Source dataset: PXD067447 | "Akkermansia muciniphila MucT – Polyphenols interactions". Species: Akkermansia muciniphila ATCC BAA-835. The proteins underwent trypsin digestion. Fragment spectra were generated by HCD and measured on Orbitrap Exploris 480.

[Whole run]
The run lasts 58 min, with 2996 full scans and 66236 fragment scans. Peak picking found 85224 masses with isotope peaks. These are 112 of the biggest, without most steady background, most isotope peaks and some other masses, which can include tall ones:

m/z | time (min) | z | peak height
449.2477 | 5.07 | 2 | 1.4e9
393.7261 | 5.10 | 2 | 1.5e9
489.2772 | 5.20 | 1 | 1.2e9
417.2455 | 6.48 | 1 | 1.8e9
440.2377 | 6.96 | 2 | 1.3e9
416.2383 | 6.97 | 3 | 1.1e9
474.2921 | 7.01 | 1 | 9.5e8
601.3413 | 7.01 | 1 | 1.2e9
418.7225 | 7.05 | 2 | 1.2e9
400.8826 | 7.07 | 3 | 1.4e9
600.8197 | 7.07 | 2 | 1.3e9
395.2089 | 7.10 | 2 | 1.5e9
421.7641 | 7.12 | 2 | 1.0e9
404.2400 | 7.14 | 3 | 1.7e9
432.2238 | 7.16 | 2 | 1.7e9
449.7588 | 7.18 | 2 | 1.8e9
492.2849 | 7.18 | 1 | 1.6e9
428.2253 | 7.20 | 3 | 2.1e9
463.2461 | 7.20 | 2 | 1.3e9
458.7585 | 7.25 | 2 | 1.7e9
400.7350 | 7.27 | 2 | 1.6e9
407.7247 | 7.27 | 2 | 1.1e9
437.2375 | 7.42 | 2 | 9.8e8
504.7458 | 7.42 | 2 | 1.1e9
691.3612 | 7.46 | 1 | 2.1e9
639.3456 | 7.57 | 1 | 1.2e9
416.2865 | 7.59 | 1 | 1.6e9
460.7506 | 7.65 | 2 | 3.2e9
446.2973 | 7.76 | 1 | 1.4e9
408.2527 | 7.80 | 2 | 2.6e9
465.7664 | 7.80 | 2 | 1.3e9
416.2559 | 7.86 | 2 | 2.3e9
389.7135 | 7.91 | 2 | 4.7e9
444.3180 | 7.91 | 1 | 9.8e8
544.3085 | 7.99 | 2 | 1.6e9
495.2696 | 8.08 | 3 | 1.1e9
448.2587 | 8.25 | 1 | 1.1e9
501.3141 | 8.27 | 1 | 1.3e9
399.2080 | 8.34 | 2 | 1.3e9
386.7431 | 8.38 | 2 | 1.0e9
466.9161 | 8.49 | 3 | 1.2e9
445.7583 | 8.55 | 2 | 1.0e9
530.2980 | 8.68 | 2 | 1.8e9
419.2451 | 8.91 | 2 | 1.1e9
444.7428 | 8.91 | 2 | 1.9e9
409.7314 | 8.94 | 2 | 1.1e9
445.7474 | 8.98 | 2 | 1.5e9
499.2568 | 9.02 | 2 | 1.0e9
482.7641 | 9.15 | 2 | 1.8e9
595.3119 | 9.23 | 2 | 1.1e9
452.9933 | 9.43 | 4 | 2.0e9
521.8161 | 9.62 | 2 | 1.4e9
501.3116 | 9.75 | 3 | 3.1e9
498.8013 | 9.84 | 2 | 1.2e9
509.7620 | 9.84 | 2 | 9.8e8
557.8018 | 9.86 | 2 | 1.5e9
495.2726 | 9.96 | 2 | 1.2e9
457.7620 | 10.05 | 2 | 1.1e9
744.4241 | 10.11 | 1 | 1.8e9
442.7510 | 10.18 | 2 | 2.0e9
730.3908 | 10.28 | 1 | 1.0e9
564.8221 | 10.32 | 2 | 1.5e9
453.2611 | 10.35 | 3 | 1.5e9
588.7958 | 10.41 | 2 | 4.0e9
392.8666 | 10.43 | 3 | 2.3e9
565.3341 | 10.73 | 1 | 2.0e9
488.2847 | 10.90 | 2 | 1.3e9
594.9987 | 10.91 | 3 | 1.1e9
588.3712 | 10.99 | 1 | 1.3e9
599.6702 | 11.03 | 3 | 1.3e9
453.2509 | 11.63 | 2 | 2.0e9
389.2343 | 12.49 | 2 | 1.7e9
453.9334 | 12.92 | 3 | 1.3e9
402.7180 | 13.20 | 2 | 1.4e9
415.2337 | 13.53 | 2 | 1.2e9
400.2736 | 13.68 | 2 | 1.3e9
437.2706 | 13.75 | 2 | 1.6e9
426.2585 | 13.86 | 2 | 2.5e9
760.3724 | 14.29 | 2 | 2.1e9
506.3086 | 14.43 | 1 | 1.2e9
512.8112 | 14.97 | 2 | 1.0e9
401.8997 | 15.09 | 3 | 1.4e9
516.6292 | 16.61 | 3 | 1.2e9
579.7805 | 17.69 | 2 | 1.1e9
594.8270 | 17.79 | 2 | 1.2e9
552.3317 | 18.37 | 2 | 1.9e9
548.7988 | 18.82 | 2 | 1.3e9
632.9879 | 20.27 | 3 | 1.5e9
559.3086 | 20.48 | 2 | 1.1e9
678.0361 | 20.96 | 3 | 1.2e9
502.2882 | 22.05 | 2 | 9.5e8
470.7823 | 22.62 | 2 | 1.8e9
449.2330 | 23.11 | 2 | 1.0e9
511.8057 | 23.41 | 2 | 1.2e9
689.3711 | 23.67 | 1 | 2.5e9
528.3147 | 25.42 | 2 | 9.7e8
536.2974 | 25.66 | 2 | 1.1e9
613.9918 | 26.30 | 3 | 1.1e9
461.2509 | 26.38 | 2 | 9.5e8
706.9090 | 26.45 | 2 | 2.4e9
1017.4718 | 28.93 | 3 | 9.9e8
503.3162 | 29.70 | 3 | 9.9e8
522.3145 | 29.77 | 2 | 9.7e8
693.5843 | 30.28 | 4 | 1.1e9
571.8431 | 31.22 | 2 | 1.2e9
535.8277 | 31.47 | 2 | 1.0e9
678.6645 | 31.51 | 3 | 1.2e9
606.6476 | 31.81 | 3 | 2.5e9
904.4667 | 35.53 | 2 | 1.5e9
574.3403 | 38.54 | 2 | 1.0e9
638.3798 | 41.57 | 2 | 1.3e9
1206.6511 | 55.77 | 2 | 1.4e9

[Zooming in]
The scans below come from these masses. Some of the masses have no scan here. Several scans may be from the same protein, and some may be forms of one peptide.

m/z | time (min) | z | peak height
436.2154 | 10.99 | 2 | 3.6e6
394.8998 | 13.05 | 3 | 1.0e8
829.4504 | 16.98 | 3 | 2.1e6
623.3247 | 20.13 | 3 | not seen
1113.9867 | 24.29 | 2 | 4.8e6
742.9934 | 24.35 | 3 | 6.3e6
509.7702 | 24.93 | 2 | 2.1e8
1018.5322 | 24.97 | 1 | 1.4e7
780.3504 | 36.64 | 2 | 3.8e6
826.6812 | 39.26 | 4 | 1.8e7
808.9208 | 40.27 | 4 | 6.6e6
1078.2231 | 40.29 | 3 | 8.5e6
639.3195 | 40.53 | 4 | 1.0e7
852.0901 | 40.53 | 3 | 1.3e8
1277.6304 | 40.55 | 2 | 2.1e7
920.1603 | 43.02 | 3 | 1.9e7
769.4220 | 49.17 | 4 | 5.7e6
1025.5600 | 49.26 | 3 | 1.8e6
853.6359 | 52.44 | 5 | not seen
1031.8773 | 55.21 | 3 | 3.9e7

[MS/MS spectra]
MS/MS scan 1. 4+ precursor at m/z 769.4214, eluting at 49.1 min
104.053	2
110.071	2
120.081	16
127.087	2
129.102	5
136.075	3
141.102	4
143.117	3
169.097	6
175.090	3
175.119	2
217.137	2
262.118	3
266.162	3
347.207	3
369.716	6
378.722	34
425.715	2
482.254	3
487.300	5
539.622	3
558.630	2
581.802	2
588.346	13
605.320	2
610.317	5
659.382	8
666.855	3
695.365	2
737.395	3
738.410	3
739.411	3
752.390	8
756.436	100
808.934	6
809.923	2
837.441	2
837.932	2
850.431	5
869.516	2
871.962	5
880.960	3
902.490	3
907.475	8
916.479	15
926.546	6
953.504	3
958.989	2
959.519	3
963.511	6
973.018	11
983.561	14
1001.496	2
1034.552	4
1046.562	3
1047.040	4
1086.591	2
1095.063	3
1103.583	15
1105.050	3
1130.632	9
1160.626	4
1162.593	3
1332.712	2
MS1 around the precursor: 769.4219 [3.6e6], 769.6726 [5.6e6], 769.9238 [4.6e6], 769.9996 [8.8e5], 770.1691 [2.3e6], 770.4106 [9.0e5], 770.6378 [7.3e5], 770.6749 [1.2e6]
Candidate: HKPNMELIAQGIGNIGSALFGGIPATGAIAR
Estimated probability: 99%
Alternatives: n/a
Source protein: Sulfate transporter (Amuc_0840, B2UQD8)
Peak labels: y8 756.436, y8++ 378.722, Imm-F 120.081, b22++ 1103.583, b18++ 916.479, y11 983.561, y6 588.346, b19++ 973.018, y12 1130.632, y7 659.382, b14++ 752.390, b18-H2O++ 907.475, y8-H2O++ 369.716, internal PA 169.097, b8 963.511, y10 926.546, b15++ 808.934, y5 487.300, b11++ 610.317, b17-H2O++ 871.962, b7 850.431, internal PA-CO 141.102, b9 1034.552, b20++ 1046.562, b12++ 666.855, b22-NH3++ 1095.063, internal FGG 262.118, b17++ 880.960, b8++ 482.254, b2 266.162, y8-NH3 739.411, b10 1162.593, b15+++ 539.622, b16++ 837.441, b7++ 425.715, b10++ 581.802, y9 869.516, Imm-M 104.053, Imm-H 110.071, y1 175.119, b12 1332.712, b13++ 695.365, b16+++ 558.630

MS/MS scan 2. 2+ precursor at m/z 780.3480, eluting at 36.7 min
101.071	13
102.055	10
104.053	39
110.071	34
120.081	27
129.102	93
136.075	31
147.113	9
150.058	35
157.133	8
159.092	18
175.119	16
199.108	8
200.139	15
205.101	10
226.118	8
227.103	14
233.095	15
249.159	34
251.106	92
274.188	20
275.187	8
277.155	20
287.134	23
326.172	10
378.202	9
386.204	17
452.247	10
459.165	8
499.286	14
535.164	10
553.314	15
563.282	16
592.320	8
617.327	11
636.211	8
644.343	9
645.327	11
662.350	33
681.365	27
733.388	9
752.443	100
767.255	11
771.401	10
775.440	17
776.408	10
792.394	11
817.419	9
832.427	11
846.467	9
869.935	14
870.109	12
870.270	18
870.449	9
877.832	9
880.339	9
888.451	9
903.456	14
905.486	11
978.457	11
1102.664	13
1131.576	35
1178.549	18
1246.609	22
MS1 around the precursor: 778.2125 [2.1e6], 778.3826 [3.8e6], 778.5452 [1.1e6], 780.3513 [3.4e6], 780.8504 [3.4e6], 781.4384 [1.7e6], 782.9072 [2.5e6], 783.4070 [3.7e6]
Candidate: YITGQVIACDGGMTM
Estimated probability: 99%
Alternatives: n/a
Source protein: 3-oxoacyl-[acyl-carrier-protein] reductase (Amuc_0994, B2UQT7)
Peak labels: y2 251.106, Imm-M 104.053, y1 150.058, a2 249.159, b6 662.350, Imm-Y 136.075, internal TGQ 287.134, b2 277.155, b12 1178.549, b7 775.440, internal TGQV 386.204, b5 563.282, y2-H2O 233.095, Imm-Q 101.071, y8-H2O 767.255, b6-NH3 645.327, b3 378.202, b6-H2O 644.343, b8 846.467, y9-H2O 880.339

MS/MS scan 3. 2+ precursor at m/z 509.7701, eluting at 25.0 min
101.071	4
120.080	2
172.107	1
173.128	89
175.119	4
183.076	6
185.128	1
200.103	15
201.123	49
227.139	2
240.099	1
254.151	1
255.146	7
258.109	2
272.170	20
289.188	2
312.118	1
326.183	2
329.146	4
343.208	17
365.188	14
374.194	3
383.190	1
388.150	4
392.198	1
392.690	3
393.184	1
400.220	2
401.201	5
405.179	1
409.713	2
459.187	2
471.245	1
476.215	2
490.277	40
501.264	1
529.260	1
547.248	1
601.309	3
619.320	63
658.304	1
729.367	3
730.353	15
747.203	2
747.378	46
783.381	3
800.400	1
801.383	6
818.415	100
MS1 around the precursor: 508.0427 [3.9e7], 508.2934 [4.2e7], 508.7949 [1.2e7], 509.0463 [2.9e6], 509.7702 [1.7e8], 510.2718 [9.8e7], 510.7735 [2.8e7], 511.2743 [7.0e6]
Candidate: SLAQEFAPR
Estimated probability: 99%
Alternatives: n/a
Source protein: 3-oxoacyl-[acyl-carrier-protein] reductase (Amuc_0994, B2UQT7)
Peak labels: y7 818.415, a2 173.128, y5 619.320, b2 201.123, b7 747.378, y4 490.277, y2 272.170, y3 343.208, b7-NH3 730.353, internal AQ 200.103, y6-H2O++ 365.188, y2-NH3 255.146, y7-NH3 801.383, y7-NH3++ 401.201, Imm-Q 101.071, internal AQE 329.146, y1 175.119, y5-H2O 601.309, b7-H2O 729.367, y6++ 374.194, internal QE 258.109, b4 400.220, Imm-F 120.080, y7++ 409.713, internal AQEF 476.215, y3-NH3 326.183, parent-NH3++ 501.264, b3-H2O 254.151, b4-NH3 383.190, b5 529.260, internal LA 185.128, y7-H2O 800.400, internal QEF 405.179, internal QE-H2O 240.099, internal AQ-CO 172.107

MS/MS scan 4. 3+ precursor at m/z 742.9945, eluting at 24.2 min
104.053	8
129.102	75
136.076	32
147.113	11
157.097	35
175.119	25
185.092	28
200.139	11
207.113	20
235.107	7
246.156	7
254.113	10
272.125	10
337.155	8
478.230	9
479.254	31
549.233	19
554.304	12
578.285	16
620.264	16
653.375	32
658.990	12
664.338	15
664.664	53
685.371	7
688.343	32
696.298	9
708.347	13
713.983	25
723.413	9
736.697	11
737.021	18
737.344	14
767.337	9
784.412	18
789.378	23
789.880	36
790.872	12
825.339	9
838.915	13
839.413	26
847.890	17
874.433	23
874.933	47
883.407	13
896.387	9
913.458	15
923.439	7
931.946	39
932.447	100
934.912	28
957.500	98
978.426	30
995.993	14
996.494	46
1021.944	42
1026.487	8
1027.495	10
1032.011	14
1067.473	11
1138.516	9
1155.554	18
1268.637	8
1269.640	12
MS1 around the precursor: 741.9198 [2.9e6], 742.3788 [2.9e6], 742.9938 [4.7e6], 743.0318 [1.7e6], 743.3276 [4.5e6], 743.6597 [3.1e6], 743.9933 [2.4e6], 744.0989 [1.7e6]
Candidate: SPSSC[+71.0371]GGAAEEINKEFPDSCK
Estimated probability: 40%
Alternatives: n/a
Source protein: 3-oxoacyl-[acyl-carrier-protein] reductase (Amuc_0994, B2UQT7), if the peptide is right
Peak labels: y1-H2O 129.102, y19++ 1021.944, a2 157.097, y18++ 978.426, b2 185.092, y17++ 934.912, y20+++ 713.983, y5 549.233, y16++ 847.890, y14++ 790.872, y1 147.113, y9 1067.473, b3-H2O 254.113, b3 272.125, y7 825.339, y6 696.298, y3 337.155

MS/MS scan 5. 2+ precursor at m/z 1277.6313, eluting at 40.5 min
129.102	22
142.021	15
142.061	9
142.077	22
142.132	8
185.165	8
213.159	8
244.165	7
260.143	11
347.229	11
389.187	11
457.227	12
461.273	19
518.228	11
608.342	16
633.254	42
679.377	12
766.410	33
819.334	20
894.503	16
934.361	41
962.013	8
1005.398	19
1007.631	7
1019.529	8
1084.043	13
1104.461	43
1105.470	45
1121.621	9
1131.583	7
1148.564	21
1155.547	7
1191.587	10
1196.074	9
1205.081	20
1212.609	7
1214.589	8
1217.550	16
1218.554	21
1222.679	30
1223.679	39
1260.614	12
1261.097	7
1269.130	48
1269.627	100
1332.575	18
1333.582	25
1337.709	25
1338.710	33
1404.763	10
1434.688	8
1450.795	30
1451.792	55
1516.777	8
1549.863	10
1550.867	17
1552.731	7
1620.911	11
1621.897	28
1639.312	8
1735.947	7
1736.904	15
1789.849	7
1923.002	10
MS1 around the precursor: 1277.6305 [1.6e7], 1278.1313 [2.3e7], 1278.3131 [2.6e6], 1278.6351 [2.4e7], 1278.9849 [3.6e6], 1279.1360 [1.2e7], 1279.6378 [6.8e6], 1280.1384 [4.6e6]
Candidate: MKEEDWDAVLDTNLKSAFNTVK
Estimated probability: 99%
Alternatives: n/a
Source protein: 3-oxoacyl-[acyl-carrier-protein] reductase (Amuc_0994, B2UQT7)
Peak labels: b9 13C 1105.470, b9 1104.461, b5 633.254, b7 934.361, y11 13C 1223.679, y7 766.410, y12 13C 1338.710, y11 1222.679, y13 1450.795, y12 1337.709, b11 13C 1333.582, y1-H2O 129.102, b10 13C 1218.554, b6 819.334, y4 461.273, b8 1005.398, b11 1332.575, y14 13C 1550.867, y5 608.342, b10 1217.550, y8 894.503, y6 679.377, y3 347.229, y15 1620.911, b3 389.187, b2 260.143, b4 518.228, y14 1549.863, b21-NH3++ 1196.074, y10 1121.621, internal VL 213.159, internal VL-CO 185.165

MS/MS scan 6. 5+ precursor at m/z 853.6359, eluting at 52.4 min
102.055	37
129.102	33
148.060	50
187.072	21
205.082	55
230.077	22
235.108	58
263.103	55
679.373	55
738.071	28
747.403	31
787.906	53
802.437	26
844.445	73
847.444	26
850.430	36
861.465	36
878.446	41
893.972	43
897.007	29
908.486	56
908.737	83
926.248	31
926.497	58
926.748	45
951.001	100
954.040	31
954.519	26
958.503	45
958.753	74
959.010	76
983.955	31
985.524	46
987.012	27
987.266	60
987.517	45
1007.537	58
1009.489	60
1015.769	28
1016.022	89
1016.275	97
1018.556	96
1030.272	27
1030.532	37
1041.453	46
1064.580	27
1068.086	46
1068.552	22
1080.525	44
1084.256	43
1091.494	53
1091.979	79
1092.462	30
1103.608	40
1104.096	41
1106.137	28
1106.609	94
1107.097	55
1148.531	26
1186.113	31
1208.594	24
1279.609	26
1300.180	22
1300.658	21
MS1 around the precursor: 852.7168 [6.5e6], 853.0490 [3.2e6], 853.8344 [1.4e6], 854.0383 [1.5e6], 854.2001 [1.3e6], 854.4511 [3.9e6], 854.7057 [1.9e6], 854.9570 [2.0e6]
Candidate: unidentified

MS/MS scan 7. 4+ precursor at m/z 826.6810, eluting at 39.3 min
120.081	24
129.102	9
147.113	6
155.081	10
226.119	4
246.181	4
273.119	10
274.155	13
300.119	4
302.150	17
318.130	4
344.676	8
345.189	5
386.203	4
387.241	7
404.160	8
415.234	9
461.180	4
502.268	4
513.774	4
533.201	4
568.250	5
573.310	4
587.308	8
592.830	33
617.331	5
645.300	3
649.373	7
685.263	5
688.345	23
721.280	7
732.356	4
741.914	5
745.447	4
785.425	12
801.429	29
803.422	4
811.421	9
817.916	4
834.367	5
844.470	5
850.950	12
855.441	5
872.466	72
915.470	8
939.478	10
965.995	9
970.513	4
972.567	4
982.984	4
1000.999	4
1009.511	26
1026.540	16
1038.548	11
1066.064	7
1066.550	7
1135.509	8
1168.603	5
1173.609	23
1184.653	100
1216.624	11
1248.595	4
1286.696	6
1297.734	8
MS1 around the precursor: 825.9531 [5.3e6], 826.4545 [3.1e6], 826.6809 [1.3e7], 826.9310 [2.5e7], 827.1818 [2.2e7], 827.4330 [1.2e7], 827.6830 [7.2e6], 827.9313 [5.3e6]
Candidate: KVTC[+71.0371]NAIAPGFISTEMSNAIPDNLKEEIVK
Estimated probability: 70%
Alternatives: n/a
Source protein: 3-oxoacyl-[acyl-carrier-protein] reductase (Amuc_0994, B2UQT7), if the peptide is right
Peak labels: y10 1184.653, b8 872.466, y10++ 592.830, b7 801.429, y18++ 1009.511, Imm-F 120.081, b11 1173.609, b6 688.345, internal PGF 302.150, b10 1026.540, y15++ 850.950, y14++ 785.425, y22++ 1216.624, internal SNA 273.119, b26+++ 939.478, internal PG 155.081, y22+++ 811.421, internal PGFI 415.234, y17++ 965.995, y1-H2O 129.102, internal MSNA 404.160, y11 1297.734, b6++ 344.676, y16++ 915.470, b11++ 587.308, y11++ 649.373, y1 147.113, b12 1286.696, a8 844.470, b8-NH3 855.441, y13++ 741.914, internal PGFIS 502.268, y2 246.181, y8 972.567, y18-NH3++ 1000.999, b10++ 513.774, internal TC[+71.0371]NA 461.180, y6 745.447, internal APG 226.119, internal STE-H2O 300.119, internal STE 318.130, internal SNAI 386.203

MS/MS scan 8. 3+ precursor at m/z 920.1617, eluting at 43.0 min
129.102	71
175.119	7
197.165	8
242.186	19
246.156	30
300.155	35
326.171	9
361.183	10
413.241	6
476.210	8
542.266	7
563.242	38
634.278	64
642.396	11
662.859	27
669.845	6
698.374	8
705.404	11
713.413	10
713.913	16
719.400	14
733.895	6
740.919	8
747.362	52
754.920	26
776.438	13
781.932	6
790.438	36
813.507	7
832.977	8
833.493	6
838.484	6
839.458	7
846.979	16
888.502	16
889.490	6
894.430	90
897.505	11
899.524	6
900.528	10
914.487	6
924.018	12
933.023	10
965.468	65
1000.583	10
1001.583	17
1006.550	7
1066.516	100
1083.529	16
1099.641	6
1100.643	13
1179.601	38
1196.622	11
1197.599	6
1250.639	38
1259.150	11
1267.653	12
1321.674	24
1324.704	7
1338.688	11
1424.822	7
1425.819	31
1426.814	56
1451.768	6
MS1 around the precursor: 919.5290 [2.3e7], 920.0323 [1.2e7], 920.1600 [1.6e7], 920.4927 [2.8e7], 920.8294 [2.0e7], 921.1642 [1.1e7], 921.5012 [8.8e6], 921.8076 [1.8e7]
Candidate: KIPLKEQGSVEDIAALTAFLASDDAR
Estimated probability: 99%
Alternatives: n/a
Source protein: 3-oxoacyl-[acyl-carrier-protein] reductase (Amuc_0994, B2UQT7)
Peak labels: y10 1066.516, y8 894.430, y9 965.468, y6 634.278, y7 747.362, y11 1179.601, y12 1250.639, y5 563.242, b15++ 790.438, y2 246.156, b12++ 662.859, b14++ 754.920, y13 1321.674, b2 242.186, b16++ 846.979, b17-H2O++ 888.502, b13++ 719.400, b18-H2O++ 924.018, b17++ 897.505, y24++ 1259.150, y3 361.183, b18++ 933.023, y4 476.210, b19++ 1006.550, b12 1324.704, y1 175.119, b15-NH3++ 781.932, parent-NH3+++ 914.487
Likely interfering peptide: ADIIPDIVTSGLPTVAVR (2+, m/z 919.03): b3 300.155, b4 413.241, y6 642.396, y10 1000.583, y11 1099.641

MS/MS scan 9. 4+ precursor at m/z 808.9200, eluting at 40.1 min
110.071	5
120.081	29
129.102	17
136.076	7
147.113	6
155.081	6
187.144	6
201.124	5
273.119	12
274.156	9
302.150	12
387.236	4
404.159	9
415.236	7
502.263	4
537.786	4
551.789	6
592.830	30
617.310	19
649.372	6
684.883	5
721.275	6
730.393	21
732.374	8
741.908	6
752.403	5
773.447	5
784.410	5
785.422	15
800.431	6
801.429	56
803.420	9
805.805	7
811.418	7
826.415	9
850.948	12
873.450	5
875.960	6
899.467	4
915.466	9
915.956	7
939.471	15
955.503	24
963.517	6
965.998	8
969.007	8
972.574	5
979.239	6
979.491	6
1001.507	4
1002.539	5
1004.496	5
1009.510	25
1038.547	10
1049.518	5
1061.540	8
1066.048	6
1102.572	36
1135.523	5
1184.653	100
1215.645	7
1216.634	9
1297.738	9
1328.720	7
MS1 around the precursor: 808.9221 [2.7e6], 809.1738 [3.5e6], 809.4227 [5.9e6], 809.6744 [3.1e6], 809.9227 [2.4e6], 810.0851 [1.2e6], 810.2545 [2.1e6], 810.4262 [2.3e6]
Candidate: KVTCNAIAPGFISTEMSNAIPDNLKEEIVK
Estimated probability: 99%
Alternatives: n/a
Source protein: 3-oxoacyl-[acyl-carrier-protein] reductase (Amuc_0994, B2UQT7)
Peak labels: y10 1184.653, b8 801.429, b11 1102.572, y10++ 592.830, Imm-F 120.081, y18++ 1009.510, b10 955.503, b7 730.393, b6 617.310, y1-H2O 129.102, y14++ 785.422, y15++ 850.948, internal PGF 302.150, internal SNA 273.119, y22++ 1216.634, y11 1297.738, internal MSNA 404.159, y16++ 915.466, y17++ 965.998, internal PGFI 415.236, b12 1215.645, y22+++ 811.418, y11++ 649.372, y1 147.113, b11++ 551.789, internal PG 155.081, y19++ 1066.048, y13++ 741.908, internal VT 201.124, b8-NH3 784.410, y8 972.574, internal PGFIS 502.263

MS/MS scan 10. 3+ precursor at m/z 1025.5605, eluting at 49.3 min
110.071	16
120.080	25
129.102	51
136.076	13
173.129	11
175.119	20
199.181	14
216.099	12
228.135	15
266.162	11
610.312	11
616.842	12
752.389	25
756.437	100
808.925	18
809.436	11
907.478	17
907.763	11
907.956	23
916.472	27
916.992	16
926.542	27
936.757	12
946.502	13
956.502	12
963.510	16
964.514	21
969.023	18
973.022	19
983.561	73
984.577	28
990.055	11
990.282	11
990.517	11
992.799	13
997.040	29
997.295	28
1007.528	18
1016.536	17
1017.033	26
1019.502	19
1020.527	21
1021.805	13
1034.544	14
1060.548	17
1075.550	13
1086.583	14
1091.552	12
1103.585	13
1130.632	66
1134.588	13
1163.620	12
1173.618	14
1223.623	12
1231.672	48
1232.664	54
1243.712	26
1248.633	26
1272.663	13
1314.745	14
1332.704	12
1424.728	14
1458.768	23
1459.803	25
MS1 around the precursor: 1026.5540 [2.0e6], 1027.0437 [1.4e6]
Same neutral mass as scan 1, in a different charge state and at about the same time. Recurring here: that scan's b18++, b19++, b22++, y1, y8, y10, y11 and y12.
Candidate: HKPNMELIAQGIGNIGSALFGGIPATGAIAR
Estimated probability: 99%
Alternatives: n/a
Source protein: Sulfate transporter (Amuc_0840, B2UQD8)
Peak labels: y8 756.437, y11 983.561, y12 1130.632, y10 926.542, b18++ 916.472, y13 1243.712, Imm-F 120.080, b14++ 752.389, b18-NH3++ 907.956, b19-NH3++ 964.514, y1 175.119, b19++ 973.022, b15++ 808.925, b9-H2O 1016.536, b18-H2O++ 907.478, b8 963.510, Imm-H 110.071, internal NI 228.135, b9 1034.544, y14 1314.745, b22++ 1103.585, b12 1332.704, internal GSA 216.099, b11++ 610.312, b2 266.162

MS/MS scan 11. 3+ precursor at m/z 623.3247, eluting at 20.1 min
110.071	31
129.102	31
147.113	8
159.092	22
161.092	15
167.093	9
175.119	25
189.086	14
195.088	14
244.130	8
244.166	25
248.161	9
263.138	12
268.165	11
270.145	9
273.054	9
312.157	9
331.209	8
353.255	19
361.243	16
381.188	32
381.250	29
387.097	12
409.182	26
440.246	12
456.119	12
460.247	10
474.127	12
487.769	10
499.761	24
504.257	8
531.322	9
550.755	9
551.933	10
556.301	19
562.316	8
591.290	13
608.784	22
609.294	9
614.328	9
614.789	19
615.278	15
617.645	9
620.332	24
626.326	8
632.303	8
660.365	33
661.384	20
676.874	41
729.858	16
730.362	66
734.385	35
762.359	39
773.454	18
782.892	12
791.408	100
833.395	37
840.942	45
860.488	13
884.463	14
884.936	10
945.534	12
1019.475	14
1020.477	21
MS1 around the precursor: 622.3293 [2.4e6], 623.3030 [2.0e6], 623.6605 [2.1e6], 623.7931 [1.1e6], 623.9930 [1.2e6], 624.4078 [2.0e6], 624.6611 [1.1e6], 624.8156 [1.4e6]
Candidate: unidentified
A peptide near this m/z would explain some peaks: VDGHPVDKWAGNMEGVR (3+, m/z 622.97): y1 175.119, y3 331.209, b4 409.182, y5 591.290, y7 762.359, y8 833.395, y9 1019.475

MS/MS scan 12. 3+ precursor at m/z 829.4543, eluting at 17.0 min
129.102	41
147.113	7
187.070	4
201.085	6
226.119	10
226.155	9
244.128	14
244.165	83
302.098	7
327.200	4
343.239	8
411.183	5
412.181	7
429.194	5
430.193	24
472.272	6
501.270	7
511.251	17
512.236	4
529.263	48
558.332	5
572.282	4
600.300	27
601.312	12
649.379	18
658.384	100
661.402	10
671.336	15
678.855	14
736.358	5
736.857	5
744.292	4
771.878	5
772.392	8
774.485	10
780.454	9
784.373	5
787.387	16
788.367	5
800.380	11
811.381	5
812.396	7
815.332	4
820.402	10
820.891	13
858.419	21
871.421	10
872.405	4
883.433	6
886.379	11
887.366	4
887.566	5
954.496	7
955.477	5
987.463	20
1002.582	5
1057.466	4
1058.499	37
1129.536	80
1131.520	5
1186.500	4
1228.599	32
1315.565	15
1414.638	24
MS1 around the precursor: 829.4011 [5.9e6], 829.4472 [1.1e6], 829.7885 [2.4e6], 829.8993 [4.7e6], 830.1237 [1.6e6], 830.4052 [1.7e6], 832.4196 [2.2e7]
Candidate: DTNVQIVAQTSEGKEAKISINIK
Estimated probability: 40%
Alternatives: n/a
Source protein: Uncharacterized protein (AMLFYP55_00869, A0A6N2UE74), if the peptide is right
Peak labels: y4++ 244.165, y1-H2O 129.102, b4 430.193, b6 671.336, y1 147.113, b4-H2O 412.181
Likely interfering peptide: DADKVAAEAGEEEVPK (2+, m/z 829.40): b2 187.070, b3 302.098, b5 529.263, b6 600.300, y7 787.387, b8 800.380, y8 858.419, b9 871.421, y9 987.463, y10 1058.499, y11 1129.536, y12 1228.599, b13 1315.565, b14 1414.638

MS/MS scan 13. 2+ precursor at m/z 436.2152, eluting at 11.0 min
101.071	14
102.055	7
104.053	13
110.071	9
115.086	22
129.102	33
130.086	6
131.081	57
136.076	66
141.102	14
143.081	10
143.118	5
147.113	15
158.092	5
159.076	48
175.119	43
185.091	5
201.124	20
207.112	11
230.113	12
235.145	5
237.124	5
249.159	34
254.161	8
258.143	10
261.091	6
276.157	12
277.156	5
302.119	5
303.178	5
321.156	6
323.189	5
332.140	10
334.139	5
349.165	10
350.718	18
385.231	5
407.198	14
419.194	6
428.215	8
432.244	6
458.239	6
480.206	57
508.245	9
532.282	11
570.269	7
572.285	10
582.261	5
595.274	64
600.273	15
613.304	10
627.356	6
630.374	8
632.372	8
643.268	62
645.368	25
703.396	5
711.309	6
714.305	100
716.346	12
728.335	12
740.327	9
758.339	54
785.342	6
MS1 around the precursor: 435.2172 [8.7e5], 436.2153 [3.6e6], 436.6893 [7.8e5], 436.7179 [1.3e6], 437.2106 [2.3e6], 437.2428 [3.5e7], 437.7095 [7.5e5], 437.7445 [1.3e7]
Candidate: IYSTMEK
Estimated probability: 99%
Alternatives: n/a
Source protein: SAM-dependent methyltransferase (Amuc_2151, B2UPT1)
Peak labels: Imm-Y 136.076, y5 595.274, y6 758.339, a2 249.159, y1-H2O 129.102, y1 147.113, y3 407.198, Imm-M 104.053, y2 276.157, y2-H2O 258.143, y6-H2O 740.327, y4 508.245, Imm-E 102.055, y1-NH3 130.086, b2 277.156

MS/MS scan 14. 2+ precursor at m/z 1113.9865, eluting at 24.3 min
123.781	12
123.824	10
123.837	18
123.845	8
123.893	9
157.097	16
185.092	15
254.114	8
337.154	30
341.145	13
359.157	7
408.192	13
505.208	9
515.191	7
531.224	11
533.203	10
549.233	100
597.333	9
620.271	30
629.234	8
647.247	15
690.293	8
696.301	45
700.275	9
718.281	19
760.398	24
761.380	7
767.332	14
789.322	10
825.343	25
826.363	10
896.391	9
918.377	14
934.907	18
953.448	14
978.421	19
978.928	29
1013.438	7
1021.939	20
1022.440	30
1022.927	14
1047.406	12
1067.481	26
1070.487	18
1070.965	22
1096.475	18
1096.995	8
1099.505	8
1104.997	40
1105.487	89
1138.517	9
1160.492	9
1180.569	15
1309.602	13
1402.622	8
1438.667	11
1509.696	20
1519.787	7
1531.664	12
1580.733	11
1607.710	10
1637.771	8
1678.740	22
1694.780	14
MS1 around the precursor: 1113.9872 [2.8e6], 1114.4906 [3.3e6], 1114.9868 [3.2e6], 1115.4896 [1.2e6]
Candidate: SPSSC[+71.0371]GGAAEEINKEFPDSCK
Estimated probability: 90%
Alternatives: n/a
Source protein: 3-oxoacyl-[acyl-carrier-protein] reductase (Amuc_0994, B2UQT7)
Peak labels: y5 549.233, parent-NH3++ 1105.487, y6 696.301, parent-H2O++ 1104.997, y3 337.154, y19++ 13C 1022.440, y18++ 13C 978.928, y9 1067.481, y7 825.343, b16 1678.740, y13 1509.696, y19++ 1021.939, b8 718.281, y18++ 978.421, y20++ 1070.487, y17++ 934.907, a2 157.097, y10 1180.569, b2 185.092, b7 647.247, y8 953.448, b10 918.377, y16 1694.780, y11 1309.602, b4-H2O 341.145, b11 1047.406, b15 1531.664, y12 1438.667, y14 1580.733, y5-H2O 531.224, b9 789.322, b5 533.203, a5 505.208, b8-H2O 700.275, b12 1160.492, b3-H2O 254.114, a8 690.293, b14 1402.622, b7-H2O 629.234, y15 1637.771, y19-NH3++ 1013.438, b4 359.157, b5-H2O 515.191

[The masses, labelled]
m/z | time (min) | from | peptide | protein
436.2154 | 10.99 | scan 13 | IYSTMEK | SAM-dependent methyltransferase (B2UPT1)
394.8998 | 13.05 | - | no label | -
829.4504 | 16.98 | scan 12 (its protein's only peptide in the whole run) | DTNVQIVAQTSEGKEAKISINIK (only a guess) | Uncharacterized protein (A0A6N2UE74), if the peptide is right (rests on one peptide)
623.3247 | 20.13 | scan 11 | no label | -
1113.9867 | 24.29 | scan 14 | SPSSC[+71.0371]GGAAEEINKEFPDSCK | 3-oxoacyl-[acyl-carrier-protein] reductase (B2UQT7)
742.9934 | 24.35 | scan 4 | SPSSC[+71.0371]GGAAEEINKEFPDSCK (only a guess) | 3-oxoacyl-[acyl-carrier-protein] reductase (B2UQT7), if the peptide is right
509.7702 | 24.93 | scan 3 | SLAQEFAPR | 3-oxoacyl-[acyl-carrier-protein] reductase (B2UQT7)
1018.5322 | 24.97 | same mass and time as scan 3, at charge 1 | SLAQEFAPR | 3-oxoacyl-[acyl-carrier-protein] reductase (B2UQT7)
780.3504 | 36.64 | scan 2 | YITGQVIACDGGMTM | 3-oxoacyl-[acyl-carrier-protein] reductase (B2UQT7)
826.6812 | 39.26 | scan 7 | KVTC[+71.0371]NAIAPGFISTEMSNAIPDNLKEEIVK (uncertain) | 3-oxoacyl-[acyl-carrier-protein] reductase (B2UQT7), if the peptide is right
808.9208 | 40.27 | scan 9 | KVTCNAIAPGFISTEMSNAIPDNLKEEIVK | 3-oxoacyl-[acyl-carrier-protein] reductase (B2UQT7)
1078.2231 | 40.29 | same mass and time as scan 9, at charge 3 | KVTCNAIAPGFISTEMSNAIPDNLKEEIVK | 3-oxoacyl-[acyl-carrier-protein] reductase (B2UQT7)
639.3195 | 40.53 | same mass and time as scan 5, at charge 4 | MKEEDWDAVLDTNLKSAFNTVK | 3-oxoacyl-[acyl-carrier-protein] reductase (B2UQT7)
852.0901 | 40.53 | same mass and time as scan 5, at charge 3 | MKEEDWDAVLDTNLKSAFNTVK | 3-oxoacyl-[acyl-carrier-protein] reductase (B2UQT7)
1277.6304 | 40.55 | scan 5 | MKEEDWDAVLDTNLKSAFNTVK | 3-oxoacyl-[acyl-carrier-protein] reductase (B2UQT7)
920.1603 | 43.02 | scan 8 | KIPLKEQGSVEDIAALTAFLASDDAR | 3-oxoacyl-[acyl-carrier-protein] reductase (B2UQT7)
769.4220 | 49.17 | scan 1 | HKPNMELIAQGIGNIGSALFGGIPATGAIAR | Sulfate transporter (B2UQD8)
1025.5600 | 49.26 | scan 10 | HKPNMELIAQGIGNIGSALFGGIPATGAIAR | Sulfate transporter (B2UQD8)
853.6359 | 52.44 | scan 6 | no label | -
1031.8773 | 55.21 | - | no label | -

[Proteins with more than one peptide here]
- Scans 2, 3, 5, 8, 9 and 14: 6 peptides of 3-oxoacyl-[acyl-carrier-protein] reductase (Amuc_0994, B2UQT7). These scans cover residues 39-59, 103-124 and 169-248 of its 248 residues. Scans 4 and 7 may belong here too.